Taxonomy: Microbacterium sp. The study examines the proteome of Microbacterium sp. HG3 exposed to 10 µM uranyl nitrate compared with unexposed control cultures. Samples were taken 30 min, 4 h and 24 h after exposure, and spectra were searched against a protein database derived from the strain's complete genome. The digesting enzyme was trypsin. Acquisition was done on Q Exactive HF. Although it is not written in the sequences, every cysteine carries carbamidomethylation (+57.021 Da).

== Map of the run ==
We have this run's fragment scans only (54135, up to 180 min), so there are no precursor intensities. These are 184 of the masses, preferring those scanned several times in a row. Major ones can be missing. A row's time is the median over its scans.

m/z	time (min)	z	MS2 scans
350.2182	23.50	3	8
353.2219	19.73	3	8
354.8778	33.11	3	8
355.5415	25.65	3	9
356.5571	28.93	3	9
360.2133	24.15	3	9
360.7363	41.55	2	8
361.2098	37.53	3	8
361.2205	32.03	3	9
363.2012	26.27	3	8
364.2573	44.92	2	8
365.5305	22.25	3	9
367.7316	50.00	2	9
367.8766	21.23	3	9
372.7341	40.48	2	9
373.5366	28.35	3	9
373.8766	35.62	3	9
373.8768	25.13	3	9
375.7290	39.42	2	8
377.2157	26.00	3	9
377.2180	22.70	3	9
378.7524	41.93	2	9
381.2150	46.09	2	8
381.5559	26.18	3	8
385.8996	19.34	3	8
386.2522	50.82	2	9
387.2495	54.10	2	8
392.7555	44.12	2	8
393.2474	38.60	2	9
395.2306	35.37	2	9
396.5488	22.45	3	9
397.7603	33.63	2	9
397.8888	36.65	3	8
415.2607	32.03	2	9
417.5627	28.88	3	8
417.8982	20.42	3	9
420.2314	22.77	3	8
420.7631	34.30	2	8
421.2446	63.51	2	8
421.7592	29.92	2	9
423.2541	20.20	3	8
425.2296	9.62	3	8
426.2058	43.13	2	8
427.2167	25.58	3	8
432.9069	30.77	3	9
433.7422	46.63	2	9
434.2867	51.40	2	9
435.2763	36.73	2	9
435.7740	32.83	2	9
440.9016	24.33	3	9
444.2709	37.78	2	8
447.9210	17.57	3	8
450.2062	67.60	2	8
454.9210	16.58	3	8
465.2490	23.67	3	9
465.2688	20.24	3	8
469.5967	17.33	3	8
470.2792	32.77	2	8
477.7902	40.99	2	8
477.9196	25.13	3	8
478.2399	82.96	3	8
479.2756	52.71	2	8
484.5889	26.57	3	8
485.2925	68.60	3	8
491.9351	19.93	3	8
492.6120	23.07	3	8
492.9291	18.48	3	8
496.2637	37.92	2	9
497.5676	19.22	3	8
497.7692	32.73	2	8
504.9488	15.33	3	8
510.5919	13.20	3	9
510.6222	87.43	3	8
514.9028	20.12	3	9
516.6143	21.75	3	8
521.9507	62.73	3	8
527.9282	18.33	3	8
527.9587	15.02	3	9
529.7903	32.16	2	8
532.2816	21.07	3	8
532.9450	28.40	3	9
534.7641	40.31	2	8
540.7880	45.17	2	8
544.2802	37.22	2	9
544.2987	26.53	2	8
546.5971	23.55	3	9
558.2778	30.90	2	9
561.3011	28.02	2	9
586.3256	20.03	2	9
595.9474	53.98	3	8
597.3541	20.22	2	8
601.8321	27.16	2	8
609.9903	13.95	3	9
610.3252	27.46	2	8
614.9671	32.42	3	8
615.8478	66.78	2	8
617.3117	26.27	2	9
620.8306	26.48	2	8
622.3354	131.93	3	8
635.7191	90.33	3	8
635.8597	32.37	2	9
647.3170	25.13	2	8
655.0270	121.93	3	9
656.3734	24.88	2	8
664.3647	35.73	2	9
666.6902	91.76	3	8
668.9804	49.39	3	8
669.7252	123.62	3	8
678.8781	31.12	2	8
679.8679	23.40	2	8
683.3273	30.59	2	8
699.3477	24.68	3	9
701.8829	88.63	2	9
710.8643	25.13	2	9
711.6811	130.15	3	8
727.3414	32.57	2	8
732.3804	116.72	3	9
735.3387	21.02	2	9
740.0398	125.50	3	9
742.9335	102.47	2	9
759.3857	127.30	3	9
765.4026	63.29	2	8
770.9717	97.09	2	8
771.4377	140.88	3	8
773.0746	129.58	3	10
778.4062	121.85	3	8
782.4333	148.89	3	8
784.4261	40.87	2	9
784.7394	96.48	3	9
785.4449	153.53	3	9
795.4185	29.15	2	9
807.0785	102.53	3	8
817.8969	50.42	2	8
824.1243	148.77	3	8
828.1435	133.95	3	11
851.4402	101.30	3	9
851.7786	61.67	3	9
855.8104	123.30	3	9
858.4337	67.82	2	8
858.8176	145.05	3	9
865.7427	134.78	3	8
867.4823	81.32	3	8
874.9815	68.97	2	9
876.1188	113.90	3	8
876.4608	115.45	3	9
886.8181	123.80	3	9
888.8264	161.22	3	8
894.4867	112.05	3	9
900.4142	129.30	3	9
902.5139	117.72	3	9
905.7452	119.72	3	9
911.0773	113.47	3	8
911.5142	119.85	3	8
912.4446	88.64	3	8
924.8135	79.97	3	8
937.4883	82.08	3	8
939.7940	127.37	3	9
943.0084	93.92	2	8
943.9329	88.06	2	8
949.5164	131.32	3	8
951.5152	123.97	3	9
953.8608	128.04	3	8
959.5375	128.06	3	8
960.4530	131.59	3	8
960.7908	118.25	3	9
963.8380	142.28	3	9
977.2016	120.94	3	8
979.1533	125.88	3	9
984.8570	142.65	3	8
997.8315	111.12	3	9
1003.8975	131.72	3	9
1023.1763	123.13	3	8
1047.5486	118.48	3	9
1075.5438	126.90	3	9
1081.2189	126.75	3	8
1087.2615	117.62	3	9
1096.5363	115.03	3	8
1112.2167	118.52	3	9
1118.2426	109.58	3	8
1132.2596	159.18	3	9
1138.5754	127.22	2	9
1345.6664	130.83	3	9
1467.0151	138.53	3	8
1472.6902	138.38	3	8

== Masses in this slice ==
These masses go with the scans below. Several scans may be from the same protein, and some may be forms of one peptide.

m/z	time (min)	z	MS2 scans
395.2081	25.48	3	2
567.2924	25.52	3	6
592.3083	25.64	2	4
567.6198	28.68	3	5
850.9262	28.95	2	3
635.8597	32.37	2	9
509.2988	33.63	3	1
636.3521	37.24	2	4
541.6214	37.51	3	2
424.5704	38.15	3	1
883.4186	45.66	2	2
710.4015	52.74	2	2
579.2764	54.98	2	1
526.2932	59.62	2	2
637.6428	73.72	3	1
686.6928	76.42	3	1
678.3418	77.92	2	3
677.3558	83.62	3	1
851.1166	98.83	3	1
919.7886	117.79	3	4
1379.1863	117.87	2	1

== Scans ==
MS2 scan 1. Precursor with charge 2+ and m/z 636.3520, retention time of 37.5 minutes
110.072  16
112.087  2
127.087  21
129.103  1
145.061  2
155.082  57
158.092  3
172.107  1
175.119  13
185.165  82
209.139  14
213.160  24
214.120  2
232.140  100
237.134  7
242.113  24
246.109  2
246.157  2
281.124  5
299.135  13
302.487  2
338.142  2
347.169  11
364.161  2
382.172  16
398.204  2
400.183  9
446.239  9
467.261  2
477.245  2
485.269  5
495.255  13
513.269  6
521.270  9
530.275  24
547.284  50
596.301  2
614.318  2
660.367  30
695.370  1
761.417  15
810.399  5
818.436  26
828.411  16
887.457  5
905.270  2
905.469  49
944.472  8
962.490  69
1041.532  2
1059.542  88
Putative IDs:
1) IVPGSGTITVN[Deamidated]GR, 80%
2) LVPGSGTITVN[Deamidated]GR, 20%
The sequence fits with Ile and with Leu.
Assigned peaks (first sequence):
110.072  16 <?>
112.087  2 <Imm-R-NH3>
127.087  21 <internal-PG-CO>
129.103  1 <?>
145.061  2 <internal-GS>
155.082  57 <internal-PG>
158.092  3 <y1-NH3>
172.107  1 <?>
175.119  13 <y1>
185.165  82 <a2>
209.139  14 <?>
213.160  24 <b2>
214.120  2 <?>
232.140  100 <y2>
237.134  7 <?>
242.113  24 <internal-PGS>
246.109  2 <internal-SGT>
246.157  2 <?>
281.124  5 <?>
299.135  13 <internal-PGSG>
302.487  2 <?>
338.142  2 <?>
347.169  11 <y3>
364.161  2 <?>
382.172  16 <?>
398.204  2 <?>
400.183  9 <internal-PGSGT>
446.239  9 <y4>
467.261  2 <?>
477.245  2 <?>
485.269  5 <?>
495.255  13 <?>
513.269  6 <internal-PGSGTI>
521.270  9 <y11-H2O++>
530.275  24 <y11++>
547.284  50 <y5>
596.301  2 <?>
614.318  2 <?>
660.367  30 <y6>
695.370  1 <?>
761.417  15 <y7>
810.399  5 <?>
818.436  26 <y8>
828.411  16 <?>
887.457  5 <y9-H2O>
905.270  2 <?>
905.469  49 <y9>
944.472  8 <y10-H2O>
962.490  69 <y10>
1041.532  2 <y11-H2O>
1059.542  88 <y11>

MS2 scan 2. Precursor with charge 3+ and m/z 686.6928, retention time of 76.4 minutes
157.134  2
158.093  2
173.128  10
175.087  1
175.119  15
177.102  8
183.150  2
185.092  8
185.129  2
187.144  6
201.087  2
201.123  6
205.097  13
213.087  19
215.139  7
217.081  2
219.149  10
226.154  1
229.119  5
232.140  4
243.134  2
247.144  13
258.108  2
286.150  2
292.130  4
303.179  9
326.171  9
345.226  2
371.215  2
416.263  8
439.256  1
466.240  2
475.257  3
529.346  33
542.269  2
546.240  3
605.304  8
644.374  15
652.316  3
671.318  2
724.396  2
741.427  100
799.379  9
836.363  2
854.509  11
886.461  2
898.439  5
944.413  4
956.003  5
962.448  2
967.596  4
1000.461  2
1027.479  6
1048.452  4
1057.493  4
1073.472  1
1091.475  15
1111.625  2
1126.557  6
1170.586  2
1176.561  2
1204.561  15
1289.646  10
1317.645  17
Putative IDs:
1) FGSEEQRQELLPDLLAGR, 99%
Assigned peaks:
157.134  2 <internal-LA-CO>
158.093  2 <y1-NH3>
173.128  10 <?>
175.087  1 <?>
175.119  15 <y1>
177.102  8 <a2>
183.150  2 <?>
185.092  8 <internal-PD-CO>
185.129  2 <internal-LA>
187.144  6 <?>
201.087  2 <?>
201.123  6 <internal-DL-CO>
205.097  13 <b2>
213.087  19 <internal-PD>
215.139  7 <internal-EL-CO>
217.081  2 <internal-SE>
219.149  10 <?>
226.154  1 <?>
229.119  5 <internal-DL>
232.140  4 <y2>
243.134  2 <internal-EL>
247.144  13 <?>
258.108  2 <internal-EQ>
286.150  2 <y3-NH3>
292.130  4 <b3>
303.179  9 <y3>
326.171  9 <internal-LPD>
345.226  2 <?>
371.215  2 <y7++>
416.263  8 <y4>
439.256  1 <internal-LLPD>
466.240  2 <?>
475.257  3 <?>
529.346  33 <y5>
542.269  2 <internal-EQRQ>
546.240  3 <b9++>
605.304  8 <?>
644.374  15 <y6>
652.316  3 <?>
671.318  2 <?>
724.396  2 <y7-NH3>
741.427  100 <y7>
799.379  9 <?>
836.363  2 <?>
854.509  11 <y8>
886.461  2 <?>
898.439  5 <?>
944.413  4 <b8-H2O>
956.003  5 <y17++>
962.448  2 <?>
967.596  4 <y9>
1000.461  2 <?>
1027.479  6 <?>
1048.452  4 <?>
1057.493  4 <?>
1073.472  1 <b9-H2O>
1091.475  15 <b9>
1111.625  2 <?>
1126.557  6 <?>
1170.586  2 <?>
1176.561  2 <a10>
1204.561  15 <b10>
1289.646  10 <a11>
1317.645  17 <b11>

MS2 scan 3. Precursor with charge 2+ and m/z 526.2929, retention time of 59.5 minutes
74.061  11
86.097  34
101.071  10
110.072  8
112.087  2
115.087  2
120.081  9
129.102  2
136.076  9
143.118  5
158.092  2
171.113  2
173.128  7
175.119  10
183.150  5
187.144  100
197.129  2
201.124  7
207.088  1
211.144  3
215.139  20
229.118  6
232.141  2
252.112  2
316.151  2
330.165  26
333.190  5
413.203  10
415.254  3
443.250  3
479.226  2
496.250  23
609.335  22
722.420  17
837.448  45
Putative IDs:
1) TLDLIYTGR, 99%
Assigned peaks:
74.061  11 <a1>
86.097  34 <Imm-L/I>
101.071  10 <?>
110.072  8 <?>
112.087  2 <Imm-R-NH3>
115.087  2 <?>
120.081  9 <?>
129.102  2 <?>
136.076  9 <Imm-Y>
143.118  5 <?>
158.092  2 <y1-NH3>
171.113  2 <?>
173.128  7 <?>
175.119  10 <y1>
183.150  5 <?>
187.144  100 <a2>
197.129  2 <b2-H2O>
201.124  7 <internal-LD-CO>
207.088  1 <?>
211.144  3 <?>
215.139  20 <b2>
229.118  6 <internal-LD>
232.141  2 <y2>
252.112  2 <?>
316.151  2 <?>
330.165  26 <b3>
333.190  5 <y3>
413.203  10 <?>
415.254  3 <a4>
443.250  3 <b4>
479.226  2 <y4-NH3>
496.250  23 <y4>
609.335  22 <y5>
722.420  17 <y6>
837.448  45 <y7>

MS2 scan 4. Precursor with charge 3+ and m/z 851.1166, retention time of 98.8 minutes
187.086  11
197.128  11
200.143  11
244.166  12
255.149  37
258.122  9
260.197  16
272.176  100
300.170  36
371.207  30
Putative IDs:
1) WIAWTPVPDDRAALANAIQSDLK, 60%
Assigned peaks:
187.086  11 <?>
197.128  11 <internal-PV>
200.143  11 <?>
244.166  12 <?>
255.149  37 <?>
258.122  9 <internal-AW>
260.197  16 <y2>
272.176  100 <a2>
300.170  36 <b2>
371.207  30 <b3>

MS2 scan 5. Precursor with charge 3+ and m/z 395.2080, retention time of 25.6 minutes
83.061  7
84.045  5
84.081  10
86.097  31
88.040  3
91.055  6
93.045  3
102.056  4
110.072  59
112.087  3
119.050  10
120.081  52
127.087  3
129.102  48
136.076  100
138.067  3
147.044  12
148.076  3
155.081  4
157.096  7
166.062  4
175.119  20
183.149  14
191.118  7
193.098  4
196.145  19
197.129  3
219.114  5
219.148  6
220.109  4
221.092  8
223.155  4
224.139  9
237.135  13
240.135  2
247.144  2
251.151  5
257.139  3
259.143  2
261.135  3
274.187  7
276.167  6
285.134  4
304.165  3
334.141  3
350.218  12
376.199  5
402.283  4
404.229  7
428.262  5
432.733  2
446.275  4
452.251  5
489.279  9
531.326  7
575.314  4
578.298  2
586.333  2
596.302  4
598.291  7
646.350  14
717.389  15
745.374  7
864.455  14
Putative IDs:
1) YGVFADEKVR, 99%
Assigned peaks:
83.061  7 <?>
84.045  5 <Imm-E-H2O>
84.081  10 <Imm-K-NH3>
86.097  31 <?>
88.040  3 <Imm-D>
91.055  6 <?>
93.045  3 <?>
102.056  4 <Imm-E>
110.072  59 <?>
112.087  3 <Imm-R-NH3>
119.050  10 <?>
120.081  52 <Imm-F>
127.087  3 <?>
129.102  48 <?>
136.076  100 <Imm-Y>
138.067  3 <?>
147.044  12 <?>
148.076  3 <?>
155.081  4 <?>
157.096  7 <?>
166.062  4 <?>
175.119  20 <y1>
183.149  14 <?>
191.118  7 <?>
193.098  4 <a2>
196.145  19 <?>
197.129  3 <?>
219.114  5 <?>
219.148  6 <?>
220.109  4 <?>
221.092  8 <b2>
223.155  4 <?>
224.139  9 <?>
237.135  13 <?>
240.135  2 <?>
247.144  2 <?>
251.151  5 <?>
257.139  3 <?>
259.143  2 <?>
261.135  3 <?>
274.187  7 <y2>
276.167  6 <?>
285.134  4 <?>
304.165  3 <internal-GVF>
334.141  3 <internal-FAD>
350.218  12 <?>
376.199  5 <?>
402.283  4 <y3>
404.229  7 <?>
428.262  5 <?>
432.733  2 <y7++>
446.275  4 <?>
452.251  5 <?>
489.279  9 <?>
531.326  7 <y4>
575.314  4 <?>
578.298  2 <?>
586.333  2 <?>
596.302  4 <?>
598.291  7 <?>
646.350  14 <y5>
717.389  15 <y6>
745.374  7 <?>
864.455  14 <y7>

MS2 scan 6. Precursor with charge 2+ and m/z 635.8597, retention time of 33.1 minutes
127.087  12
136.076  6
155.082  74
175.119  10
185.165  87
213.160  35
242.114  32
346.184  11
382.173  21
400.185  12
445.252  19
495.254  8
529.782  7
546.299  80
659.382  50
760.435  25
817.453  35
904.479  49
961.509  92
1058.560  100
Putative IDs:
1) IVPGSGTITVNGR, 70%
2) LVPGSGTITVNGR, 30%
The sequence fits with Ile and with Leu.
Assigned peaks (first sequence):
127.087  12 <internal-PG-CO>
136.076  6 <?>
155.082  74 <internal-PG>
175.119  10 <y1>
185.165  87 <a2>
213.160  35 <b2>
242.114  32 <internal-PGS>
346.184  11 <y3>
382.173  21 <?>
400.185  12 <internal-PGSGT>
445.252  19 <y4>
495.254  8 <?>
529.782  7 <y11++>
546.299  80 <y5>
659.382  50 <y6>
760.435  25 <y7>
817.453  35 <y8>
904.479  49 <y9>
961.509  92 <y10>
1058.560  100 <y11>

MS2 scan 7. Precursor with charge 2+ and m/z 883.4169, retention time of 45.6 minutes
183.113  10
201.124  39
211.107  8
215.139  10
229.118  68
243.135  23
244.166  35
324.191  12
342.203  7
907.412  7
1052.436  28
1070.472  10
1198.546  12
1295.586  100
Putative IDs:
1) EVLEPGAYNEQYEPK, 99%
Assigned peaks:
183.113  10 <?>
201.124  39 <a2>
211.107  8 <b2-H2O>
215.139  10 <internal-LE-CO>
229.118  68 <b2>
243.135  23 <internal-LE>
244.166  35 <y2>
324.191  12 <b3-H2O>
342.203  7 <b3>
907.412  7 <y7>
1052.436  28 <?>
1070.472  10 <y8>
1198.546  12 <y10>
1295.586  100 <y11>

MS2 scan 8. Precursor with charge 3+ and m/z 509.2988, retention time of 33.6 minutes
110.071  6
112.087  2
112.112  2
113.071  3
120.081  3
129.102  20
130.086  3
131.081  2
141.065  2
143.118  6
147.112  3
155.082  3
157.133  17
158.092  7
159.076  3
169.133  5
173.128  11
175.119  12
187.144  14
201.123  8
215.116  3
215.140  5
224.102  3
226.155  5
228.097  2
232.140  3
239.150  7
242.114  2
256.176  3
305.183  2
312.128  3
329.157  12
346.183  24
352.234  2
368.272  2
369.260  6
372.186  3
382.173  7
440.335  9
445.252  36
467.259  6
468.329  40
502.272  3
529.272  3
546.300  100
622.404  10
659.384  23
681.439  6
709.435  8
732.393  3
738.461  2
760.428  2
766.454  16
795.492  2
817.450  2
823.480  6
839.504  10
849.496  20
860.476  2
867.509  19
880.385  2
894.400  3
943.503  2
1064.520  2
Putative IDs:
1) VRIVPGSGTITVNGR, 70%
2) VRLVPGSGTITVNGR, 30%
The sequence fits with Ile and with Leu.
Assigned peaks (first sequence):
110.071  6 <?>
112.087  2 <Imm-R-NH3>
112.112  2 <?>
113.071  3 <?>
120.081  3 <b2-NH3++>
129.102  20 <?>
130.086  3 <?>
131.081  2 <internal-GT-CO>
141.065  2 <internal-GT-H2O>
143.118  6 <?>
147.112  3 <?>
155.082  3 <internal-PG>
157.133  17 <?>
158.092  7 <y1-NH3>
159.076  3 <internal-GT>
169.133  5 <?>
173.128  11 <internal-TV-CO>
175.119  12 <y1>
187.144  14 <internal-TI-CO>
201.123  8 <internal-TV>
215.116  3 <y2-NH3>
215.140  5 <internal-TI>
224.102  3 <internal-PGS-H2O>
226.155  5 <b4-NH3++>
228.097  2 <?>
232.140  3 <y2>
239.150  7 <b2-NH3>
242.114  2 <internal-PGS>
256.176  3 <b2>
305.183  2 <?>
312.128  3 <?>
329.157  12 <y3-NH3>
346.183  24 <y3>
352.234  2 <b3-NH3>
368.272  2 <?>
369.260  6 <b3>
372.186  3 <internal-TVNG>
382.173  7 <?>
440.335  9 <a4>
445.252  36 <y4>
467.259  6 <?>
468.329  40 <b4>
502.272  3 <?>
529.272  3 <y5-NH3>
546.300  100 <y5>
622.404  10 <b6>
659.384  23 <y6>
681.439  6 <a7>
709.435  8 <b7>
732.393  3 <?>
738.461  2 <a8>
760.428  2 <y7>
766.454  16 <b8>
795.492  2 <?>
817.450  2 <y8>
823.480  6 <?>
839.504  10 <a9>
849.496  20 <b9-H2O>
860.476  2 <?>
867.509  19 <b9>
880.385  2 <?>
894.400  3 <?>
943.503  2 <y10-H2O>
1064.520  2 <?>

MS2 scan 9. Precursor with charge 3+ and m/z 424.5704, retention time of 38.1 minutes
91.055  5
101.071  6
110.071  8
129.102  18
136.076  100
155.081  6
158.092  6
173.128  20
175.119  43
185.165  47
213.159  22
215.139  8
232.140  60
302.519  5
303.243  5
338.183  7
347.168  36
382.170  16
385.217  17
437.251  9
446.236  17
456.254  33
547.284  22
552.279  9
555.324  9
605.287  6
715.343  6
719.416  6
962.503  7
Putative IDs:
1) IVPGSGTITVN[Deamidated]GR, 80%
2) LVPGSGTITVN[Deamidated]GR, 20%
The sequence fits with Ile and with Leu.
Assigned peaks (first sequence):
91.055  5 <?>
101.071  6 <?>
110.071  8 <?>
129.102  18 <?>
136.076  100 <?>
155.081  6 <internal-PG>
158.092  6 <y1-NH3>
173.128  20 <?>
175.119  43 <y1>
185.165  47 <a2>
213.159  22 <b2>
215.139  8 <internal-TI>
232.140  60 <y2>
302.519  5 <?>
303.243  5 <?>
338.183  7 <?>
347.168  36 <y3>
382.170  16 <?>
385.217  17 <?>
437.251  9 <?>
446.236  17 <y4>
456.254  33 <?>
547.284  22 <y5>
552.279  9 <?>
555.324  9 <?>
605.287  6 <?>
715.343  6 <?>
719.416  6 <?>
962.503  7 <?>

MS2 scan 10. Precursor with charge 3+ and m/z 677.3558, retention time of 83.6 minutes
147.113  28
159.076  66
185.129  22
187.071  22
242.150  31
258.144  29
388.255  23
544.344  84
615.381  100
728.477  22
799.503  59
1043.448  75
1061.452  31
Putative IDs:
1) DATYDSHAVTVAALAGVLQK, 90%
Assigned peaks:
147.113  28 <y1>
159.076  66 <a2>
185.129  22 <internal-AL>
187.071  22 <b2>
242.150  31 <internal-LQ>
258.144  29 <y2-NH3>
388.255  23 <y3>
544.344  84 <y5>
615.381  100 <y6>
728.477  22 <?>
799.503  59 <y8>
1043.448  75 <b10-H2O>
1061.452  31 <b10>

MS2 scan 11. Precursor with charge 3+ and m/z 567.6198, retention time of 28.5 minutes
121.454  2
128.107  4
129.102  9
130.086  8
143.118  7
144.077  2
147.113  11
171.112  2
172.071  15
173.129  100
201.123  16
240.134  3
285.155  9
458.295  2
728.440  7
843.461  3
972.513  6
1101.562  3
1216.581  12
Putative IDs:
1) SLNGIDEEN[Deamidated]NRPTLK, 95%
Assigned peaks:
121.454  2 <?>
128.107  4 <?>
129.102  9 <y1-H2O>
130.086  8 <y1-NH3>
143.118  7 <internal-GI-CO>
144.077  2 <internal-NG-CO>
147.113  11 <y1>
171.112  2 <internal-GI>
172.071  15 <internal-NG>
173.129  100 <a2>
201.123  16 <b2>
240.134  3 <?>
285.155  9 <internal-LNG>
458.295  2 <y4>
728.440  7 <y6>
843.461  3 <y7>
972.513  6 <y8>
1101.562  3 <y9>
1216.581  12 <y10>

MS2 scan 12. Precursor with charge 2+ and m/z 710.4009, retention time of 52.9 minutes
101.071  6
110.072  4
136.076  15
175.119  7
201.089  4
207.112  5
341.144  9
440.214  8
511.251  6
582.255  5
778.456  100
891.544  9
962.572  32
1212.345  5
Putative IDs:
1) EASAVALPPGAAPLR, 90%
Assigned peaks:
101.071  6 <?>
110.072  4 <?>
136.076  15 <?>
175.119  7 <y1>
201.089  4 <b2>
207.112  5 <?>
341.144  9 <b4-H2O>
440.214  8 <b5-H2O>
511.251  6 <b6-H2O>
582.255  5 <?>
778.456  100 <y8>
891.544  9 <y9>
962.572  32 <y10>
1212.345  5 <?>

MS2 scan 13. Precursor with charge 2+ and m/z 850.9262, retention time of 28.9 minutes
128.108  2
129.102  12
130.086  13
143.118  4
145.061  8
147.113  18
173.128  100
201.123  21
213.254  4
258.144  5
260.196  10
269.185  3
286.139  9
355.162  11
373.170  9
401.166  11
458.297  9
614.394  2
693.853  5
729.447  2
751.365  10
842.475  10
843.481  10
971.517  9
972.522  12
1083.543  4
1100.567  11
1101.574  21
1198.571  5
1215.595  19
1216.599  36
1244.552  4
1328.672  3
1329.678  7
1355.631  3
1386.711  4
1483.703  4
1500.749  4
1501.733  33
The same neutral mass as scan 11, at another charge and at about the same time. A modification may sit on another residue here, which would move the fragments between the two sites. Recurring here: that scan's b2, y1, y4, y8, y9 and y10.
Putative IDs:
1) SLNGIDEENN[Deamidated]RPTLK, 75%
2) SLNGIDEEN[Deamidated]NRPTLK, 20%
The doubt is over which residue is modified.
Assigned peaks (first sequence):
128.108  2 <?>
129.102  12 <y1-H2O>
130.086  13 <y1-NH3>
143.118  4 <?>
145.061  8 <?>
147.113  18 <y1>
173.128  100 <a2>
201.123  21 <b2>
213.254  4 <?>
258.144  5 <?>
260.196  10 <y2>
269.185  3 <?>
286.139  9 <?>
355.162  11 <b4-NH3>
373.170  9 <?>
401.166  11 <?>
458.297  9 <y4>
614.394  2 <y5>
693.853  5 <y12++>
729.447  2 <?>
751.365  10 <?>
842.475  10 <?>
843.481  10 <y7>
971.517  9 <?>
972.522  12 <y8>
1083.543  4 <y9-H2O>
1100.567  11 <?>
1101.574  21 <y9>
1198.571  5 <y10-H2O>
1215.595  19 <?>
1216.599  36 <y10>
1244.552  4 <?>
1328.672  3 <?>
1329.678  7 <y11>
1355.631  3 <?>
1386.711  4 <y12>
1483.703  4 <y13-NH3>
1500.749  4 <y13>
1501.733  33 <?>

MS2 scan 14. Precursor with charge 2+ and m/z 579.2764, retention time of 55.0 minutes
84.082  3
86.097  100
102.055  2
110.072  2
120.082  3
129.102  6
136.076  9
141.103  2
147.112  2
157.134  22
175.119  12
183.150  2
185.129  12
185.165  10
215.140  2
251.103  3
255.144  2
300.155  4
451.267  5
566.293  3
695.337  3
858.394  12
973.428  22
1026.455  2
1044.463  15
Putative IDs:
1) IADYEDYIR, 99%
Assigned peaks:
84.082  3 <?>
86.097  100 <Imm-L/I>
102.055  2 <Imm-E>
110.072  2 <?>
120.082  3 <?>
129.102  6 <?>
136.076  9 <Imm-Y>
141.103  2 <?>
147.112  2 <?>
157.134  22 <a2>
175.119  12 <y1>
183.150  2 <?>
185.129  12 <b2>
185.165  10 <?>
215.140  2 <?>
251.103  3 <?>
255.144  2 <?>
300.155  4 <b3>
451.267  5 <y3>
566.293  3 <y4>
695.337  3 <y5>
858.394  12 <y6>
973.428  22 <y7>
1026.455  2 <y8-H2O>
1044.463  15 <y8>

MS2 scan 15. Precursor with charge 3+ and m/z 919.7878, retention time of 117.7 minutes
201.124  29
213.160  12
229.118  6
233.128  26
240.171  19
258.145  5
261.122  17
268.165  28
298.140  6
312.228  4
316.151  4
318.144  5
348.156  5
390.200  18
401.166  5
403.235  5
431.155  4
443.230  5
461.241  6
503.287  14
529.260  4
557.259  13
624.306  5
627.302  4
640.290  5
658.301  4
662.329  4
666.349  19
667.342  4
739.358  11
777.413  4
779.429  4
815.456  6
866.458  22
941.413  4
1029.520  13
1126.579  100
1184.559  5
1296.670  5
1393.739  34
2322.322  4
Putative IDs:
1) DLGDGVTVDSIEYPGLPYSLYLNEK, 99%
Assigned peaks:
201.124  29 <a2>
213.160  12 <?>
229.118  6 <b2>
233.128  26 <internal-YP-CO>
240.171  19 <?>
258.145  5 <a3>
261.122  17 <internal-YP>
268.165  28 <internal-PGL>
298.140  6 <internal-TVD-H2O>
312.228  4 <?>
316.151  4 <internal-TVD>
318.144  5 <internal-YPG>
348.156  5 <internal-PYS>
390.200  18 <y3>
401.166  5 <b4>
403.235  5 <?>
431.155  4 <?>
443.230  5 <?>
461.241  6 <internal-LPYS>
503.287  14 <y4>
529.260  4 <a6>
557.259  13 <b6>
624.306  5 <internal-PYSLY>
627.302  4 <?>
640.290  5 <b7-H2O>
658.301  4 <b7>
662.329  4 <?>
666.349  19 <y5>
667.342  4 <?>
739.358  11 <b8-H2O>
777.413  4 <?>
779.429  4 <y6>
815.456  6 <?>
866.458  22 <y7>
941.413  4 <b10-H2O>
1029.520  13 <y8>
1126.579  100 <y9>
1184.559  5 <?>
1296.670  5 <y11>
1393.739  34 <y12>
2322.322  4 <?>

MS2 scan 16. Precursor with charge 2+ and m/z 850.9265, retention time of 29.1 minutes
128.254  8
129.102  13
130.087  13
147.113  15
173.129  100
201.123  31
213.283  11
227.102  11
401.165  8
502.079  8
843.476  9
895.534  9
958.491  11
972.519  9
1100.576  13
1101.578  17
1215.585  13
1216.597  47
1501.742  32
The same neutral mass as scan 11, at another charge. A modification may sit on another residue here, which would move the fragments between the two sites. Recurring here: that scan's b2, y1, y7, y8, y9 and y10.
Putative IDs:
1) SLNGIDEENN[Deamidated]RPTLK, 60%
2) SLNGIDEEN[Deamidated]NRPTLK, 20%
The doubt is over which residue is modified.
Assigned peaks (first sequence):
128.254  8 <?>
129.102  13 <y1-H2O>
130.087  13 <y1-NH3>
147.113  15 <y1>
173.129  100 <a2>
201.123  31 <b2>
213.283  11 <?>
227.102  11 <?>
401.165  8 <?>
502.079  8 <?>
843.476  9 <y7>
895.534  9 <?>
958.491  11 <?>
972.519  9 <y8>
1100.576  13 <?>
1101.578  17 <y9>
1215.585  13 <?>
1216.597  47 <y10>
1501.742  32 <?>

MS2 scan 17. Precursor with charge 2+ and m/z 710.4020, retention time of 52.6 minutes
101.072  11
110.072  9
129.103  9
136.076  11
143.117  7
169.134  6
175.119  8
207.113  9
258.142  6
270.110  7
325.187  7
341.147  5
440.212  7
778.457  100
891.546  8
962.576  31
The same precursor as scan 12 and at about the same time. The peaks in common include that scan's y1, y8, y9 and y10.
Putative IDs:
1) EASAVALPPGAAPLR, 90%
Assigned peaks:
101.072  11 <?>
110.072  9 <?>
129.103  9 <?>
136.076  11 <?>
143.117  7 <?>
169.134  6 <?>
175.119  8 <y1>
207.113  9 <?>
258.142  6 <?>
270.110  7 <b3-H2O>
325.187  7 <?>
341.147  5 <b4-H2O>
440.212  7 <b5-H2O>
778.457  100 <y8>
891.546  8 <y9>
962.576  31 <y10>

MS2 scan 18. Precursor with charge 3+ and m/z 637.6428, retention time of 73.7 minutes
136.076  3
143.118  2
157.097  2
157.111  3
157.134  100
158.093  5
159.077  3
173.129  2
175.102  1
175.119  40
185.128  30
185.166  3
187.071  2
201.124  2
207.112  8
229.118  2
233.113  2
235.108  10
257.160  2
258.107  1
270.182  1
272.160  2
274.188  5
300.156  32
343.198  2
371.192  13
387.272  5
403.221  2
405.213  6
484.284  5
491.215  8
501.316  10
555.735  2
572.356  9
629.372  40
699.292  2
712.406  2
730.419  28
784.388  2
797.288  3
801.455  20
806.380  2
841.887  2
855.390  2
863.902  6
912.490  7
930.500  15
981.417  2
Putative IDs:
1) ALDALSLSGDEATGANIVR plus a calcium ion in place of two protons (+37.947 Da), site not determined, 90%
Assigned peaks:
136.076  3 <?>
143.118  2 <?>
157.097  2 <?>
157.111  3 <?>
157.134  100 <a2>
158.093  5 <y1-NH3>
159.077  3 <internal-TG>
173.129  2 <internal-LS-CO>
175.102  1 <?>
175.119  40 <y1>
185.128  30 <b2>
185.166  3 <?>
187.071  2 <internal-DA>
201.124  2 <internal-LS>
207.112  8 <?>
229.118  2 <internal-LD>
233.113  2 <?>
235.108  10 <?>
257.160  2 <y2-NH3>
258.107  1 <?>
270.182  1 <?>
272.160  2 <a3>
274.188  5 <y2>
300.156  32 <b3>
343.198  2 <a4>
371.192  13 <b4>
387.272  5 <y3>
403.221  2 <?>
405.213  6 <?>
484.284  5 <b5>
491.215  8 <?>
501.316  10 <y4>
555.735  2 <?>
572.356  9 <y5>
629.372  40 <y6>
699.292  2 <?>
712.406  2 <y7-H2O>
730.419  28 <y7>
784.388  2 <?>
797.288  3 <?>
801.455  20 <y8>
806.380  2 <y16++>
841.887  2 <?>
855.390  2 <y17-NH3++>
863.902  6 <y17++>
912.490  7 <y9-H2O>
930.500  15 <y9>
981.417  2 <b10>

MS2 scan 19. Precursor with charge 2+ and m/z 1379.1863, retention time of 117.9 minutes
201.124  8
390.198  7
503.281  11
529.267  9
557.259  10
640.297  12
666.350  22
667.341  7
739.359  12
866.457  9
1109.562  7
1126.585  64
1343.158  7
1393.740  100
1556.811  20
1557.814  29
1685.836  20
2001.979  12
The same neutral mass as scan 15, in a different charge state and at about the same time. Recurring here: scan 15's b6, y3, y4, y5, y7, y9 and y12.
Putative IDs:
1) DLGDGVTVDSIEYPGLPYSLYLNEK, 90%
Assigned peaks:
201.124  8 <a2>
390.198  7 <y3>
503.281  11 <y4>
529.267  9 <a6>
557.259  10 <b6>
640.297  12 <b7-H2O>
666.350  22 <y5>
667.341  7 <?>
739.359  12 <b8-H2O>
866.457  9 <y7>
1109.562  7 <y9-NH3>
1126.585  64 <y9>
1343.158  7 <?>
1393.740  100 <y12>
1556.811  20 <y13>
1557.814  29 <y13 isotope>
1685.836  20 <y14>
2001.979  12 <?>

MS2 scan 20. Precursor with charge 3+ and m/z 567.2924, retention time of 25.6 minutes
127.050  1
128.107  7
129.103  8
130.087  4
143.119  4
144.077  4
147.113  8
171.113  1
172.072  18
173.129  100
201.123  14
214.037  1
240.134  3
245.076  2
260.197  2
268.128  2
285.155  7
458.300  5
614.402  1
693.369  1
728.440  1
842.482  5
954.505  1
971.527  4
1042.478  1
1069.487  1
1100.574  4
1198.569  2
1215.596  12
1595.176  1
Against scan 11, the neutral mass is about 0.98 Da lighter. Recurring here: scan 11's b2, y1, y4 and y6. Moved by the same mass: that scan's y7 to 842.482, y8 to 971.527, y9 to 1100.574, y10 to 1215.596.
Putative IDs:
1) SLNGIDEENNRPTLK, 99%
Assigned peaks:
127.050  1 <?>
128.107  7 <?>
129.103  8 <y1-H2O>
130.087  4 <y1-NH3>
143.119  4 <internal-GI-CO>
144.077  4 <internal-NG-CO>
147.113  8 <y1>
171.113  1 <internal-GI>
172.072  18 <internal-NG>
173.129  100 <a2>
201.123  14 <b2>
214.037  1 <?>
240.134  3 <?>
245.076  2 <internal-DE>
260.197  2 <y2>
268.128  2 <?>
285.155  7 <internal-LNG>
458.300  5 <y4>
614.402  1 <y5>
693.369  1 <?>
728.440  1 <y6>
842.482  5 <y7>
954.505  1 <y8-NH3>
971.527  4 <y8>
1042.478  1 <?>
1069.487  1 <?>
1100.574  4 <y9>
1198.569  2 <y10-NH3>
1215.596  12 <y10>
1595.176  1 <?>

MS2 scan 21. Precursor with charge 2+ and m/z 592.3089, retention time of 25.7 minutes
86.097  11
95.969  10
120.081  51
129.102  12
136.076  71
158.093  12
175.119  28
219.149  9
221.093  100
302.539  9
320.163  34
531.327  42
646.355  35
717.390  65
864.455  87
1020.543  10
The same neutral mass as scan 5, at another charge and at about the same time. The peaks in common include scan 5's b2, y1, y4, y5, y6 and y7.
Putative IDs:
1) YGVFADEKVR, 99%
Assigned peaks:
86.097  11 <?>
95.969  10 <?>
120.081  51 <Imm-F>
129.102  12 <?>
136.076  71 <Imm-Y>
158.093  12 <y1-NH3>
175.119  28 <y1>
219.149  9 <?>
221.093  100 <b2>
302.539  9 <?>
320.163  34 <b3>
531.327  42 <y4>
646.355  35 <y5>
717.390  65 <y6>
864.455  87 <y7>
1020.543  10 <y9>

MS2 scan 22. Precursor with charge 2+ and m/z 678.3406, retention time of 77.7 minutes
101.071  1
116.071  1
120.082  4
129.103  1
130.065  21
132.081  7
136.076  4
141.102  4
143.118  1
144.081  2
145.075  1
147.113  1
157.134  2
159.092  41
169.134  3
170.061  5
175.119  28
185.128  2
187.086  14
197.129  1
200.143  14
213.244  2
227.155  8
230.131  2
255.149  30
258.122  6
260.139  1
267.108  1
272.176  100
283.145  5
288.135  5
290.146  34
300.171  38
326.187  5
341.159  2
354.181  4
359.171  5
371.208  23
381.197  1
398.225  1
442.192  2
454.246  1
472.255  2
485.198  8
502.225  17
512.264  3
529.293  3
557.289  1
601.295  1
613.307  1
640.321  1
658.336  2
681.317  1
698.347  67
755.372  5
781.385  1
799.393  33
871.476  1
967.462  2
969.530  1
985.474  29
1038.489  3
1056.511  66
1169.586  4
Putative IDs:
1) WIAWTPVPDDR, 99%
Assigned peaks:
101.071  1 <?>
116.071  1 <?>
120.082  4 <?>
129.103  1 <?>
130.065  21 <?>
132.081  7 <?>
136.076  4 <?>
141.102  4 <?>
143.118  1 <?>
144.081  2 <?>
145.075  1 <?>
147.113  1 <?>
157.134  2 <internal-IA-CO>
159.092  41 <Imm-W>
169.134  3 <internal-PV-CO>
170.061  5 <?>
175.119  28 <y1>
185.128  2 <internal-IA>
187.086  14 <?>
197.129  1 <internal-PV>
200.143  14 <?>
213.244  2 <?>
227.155  8 <?>
230.131  2 <internal-AW-CO>
255.149  30 <?>
258.122  6 <internal-AW>
260.139  1 <internal-WT-CO>
267.108  1 <?>
272.176  100 <a2>
283.145  5 <?>
288.135  5 <internal-WT>
290.146  34 <y2>
300.171  38 <b2>
326.187  5 <?>
341.159  2 <internal-AWT-H2O>
354.181  4 <?>
359.171  5 <internal-AWT>
371.208  23 <b3>
381.197  1 <?>
398.225  1 <?>
442.192  2 <?>
454.246  1 <?>
472.255  2 <internal-IAWT>
485.198  8 <y4-NH3>
502.225  17 <y4>
512.264  3 <?>
529.293  3 <a4>
557.289  1 <b4>
601.295  1 <y5>
613.307  1 <?>
640.321  1 <b5-H2O>
658.336  2 <b5>
681.317  1 <y6-NH3>
698.347  67 <y6>
755.372  5 <?>
781.385  1 <y7-H2O>
799.393  33 <y7>
871.476  1 <?>
967.462  2 <y8-H2O>
969.530  1 <?>
985.474  29 <y8>
1038.489  3 <?>
1056.511  66 <y9>
1169.586  4 <y10>

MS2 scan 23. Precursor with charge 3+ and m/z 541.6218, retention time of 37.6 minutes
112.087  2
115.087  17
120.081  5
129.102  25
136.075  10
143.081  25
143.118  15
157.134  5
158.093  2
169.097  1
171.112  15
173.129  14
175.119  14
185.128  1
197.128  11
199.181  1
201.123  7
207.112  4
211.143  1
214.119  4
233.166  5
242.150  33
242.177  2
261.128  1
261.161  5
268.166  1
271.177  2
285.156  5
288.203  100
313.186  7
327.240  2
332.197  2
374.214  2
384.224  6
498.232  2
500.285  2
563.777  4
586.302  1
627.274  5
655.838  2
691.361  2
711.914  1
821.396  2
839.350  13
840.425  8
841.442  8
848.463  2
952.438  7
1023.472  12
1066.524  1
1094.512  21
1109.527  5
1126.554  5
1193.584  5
Putative IDs:
1) AAVAAIPDEERPDLR, 99%
Assigned peaks:
112.087  2 <Imm-R-NH3>
115.087  17 <a2>
120.081  5 <?>
129.102  25 <?>
136.075  10 <?>
143.081  25 <b2>
143.118  15 <internal-AV-CO>
157.134  5 <internal-AI-CO>
158.093  2 <y1-NH3>
169.097  1 <?>
171.112  15 <internal-AV>
173.129  14 <?>
175.119  14 <y1>
185.128  1 <internal-AI>
197.128  11 <?>
199.181  1 <?>
201.123  7 <?>
207.112  4 <?>
211.143  1 <internal-IP>
214.119  4 <?>
233.166  5 <?>
242.150  33 <b3>
242.177  2 <?>
261.128  1 <?>
261.161  5 <?>
268.166  1 <?>
271.177  2 <y2-NH3>
285.156  5 <?>
288.203  100 <y2>
313.186  7 <b4>
327.240  2 <?>
332.197  2 <?>
374.214  2 <?>
384.224  6 <b5>
498.232  2 <internal-ERPD>
500.285  2 <y4>
563.777  4 <y9++>
586.302  1 <?>
627.274  5 <internal-PDEER>
655.838  2 <y11++>
691.361  2 <y12++>
711.914  1 <?>
821.396  2 <?>
839.350  13 <?>
840.425  8 <?>
841.442  8 <?>
848.463  2 <?>
952.438  7 <?>
1023.472  12 <?>
1066.524  1 <?>
1094.512  21 <?>
1109.527  5 <y9-NH3>
1126.554  5 <y9>
1193.584  5 <?>

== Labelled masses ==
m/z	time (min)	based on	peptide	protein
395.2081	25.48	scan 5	YGVFADEKVR	Peptide ABC transporter substrate-binding protein (A0A4Y4B2U1)
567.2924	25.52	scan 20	SLNGIDEENNRPTLK	rpsI
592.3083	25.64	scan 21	YGVFADEKVR	Peptide ABC transporter substrate-binding protein (A0A4Y4B2U1)
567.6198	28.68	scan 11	SLNGIDEEN[Deamidated]NRPTLK	rpsI
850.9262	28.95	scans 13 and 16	SLNGIDEENN[Deamidated]RPTLK (site uncertain)	rpsI
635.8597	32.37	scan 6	IVPGSGTITVNGR (I or L uncertain)	rpsI
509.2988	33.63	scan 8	VRIVPGSGTITVNGR (I or L uncertain)	rpsI
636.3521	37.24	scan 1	IVPGSGTITVN[Deamidated]GR (I or L uncertain)	rpsI
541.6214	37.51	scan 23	AAVAAIPDEERPDLR	-
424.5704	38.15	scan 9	IVPGSGTITVN[Deamidated]GR (I or L uncertain)	rpsI
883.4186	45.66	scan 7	EVLEPGAYNEQYEPK	Peptide ABC transporter substrate-binding protein (A0A4Y4B2U1)
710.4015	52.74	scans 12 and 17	EASAVALPPGAAPLR	-
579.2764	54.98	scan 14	IADYEDYIR	-
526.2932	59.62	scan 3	TLDLIYTGR	Enoyl-CoA hydratase (A0A4Y4B3Q5)
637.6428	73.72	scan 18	ALDALSLSGDEATGANIVR, carrying a calcium ion in place of two protons (+37.947 Da) at an undetermined site	-
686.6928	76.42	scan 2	FGSEEQRQELLPDLLAGR	-
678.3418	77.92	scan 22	WIAWTPVPDDR	Peptide ABC transporter substrate-binding protein (A0A4Y4B2U1)
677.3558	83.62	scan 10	DATYDSHAVTVAALAGVLQK	-
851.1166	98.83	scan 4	WIAWTPVPDDRAALANAIQSDLK (uncertain)	Peptide ABC transporter substrate-binding protein (A0A4Y4B2U1), if the peptide is right
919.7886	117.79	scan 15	DLGDGVTVDSIEYPGLPYSLYLNEK	a variant or close relative of Peptide ABC transporter substrate-binding protein (A0A4Y4B2U1)
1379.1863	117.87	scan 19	DLGDGVTVDSIEYPGLPYSLYLNEK	a variant or close relative of Peptide ABC transporter substrate-binding protein (A0A4Y4B2U1)

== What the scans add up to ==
- Scans 1, 6, 8, 9, 11, 13, 16 and 20: 3 peptides of 30S ribosomal protein S9 (rpsI, A0ACD4B938, Microbacterium maritypicum). These scans cover residues 49-63 and 116-130 of its 161 residues.
- Scans 5, 7, 15, 19, 21 and 22: 4 peptides of Peptide ABC transporter substrate-binding protein (MLI01_09800, A0A4Y4B2U1, Microbacterium maritypicum) or of its close relatives. Scan 4 may belong here too.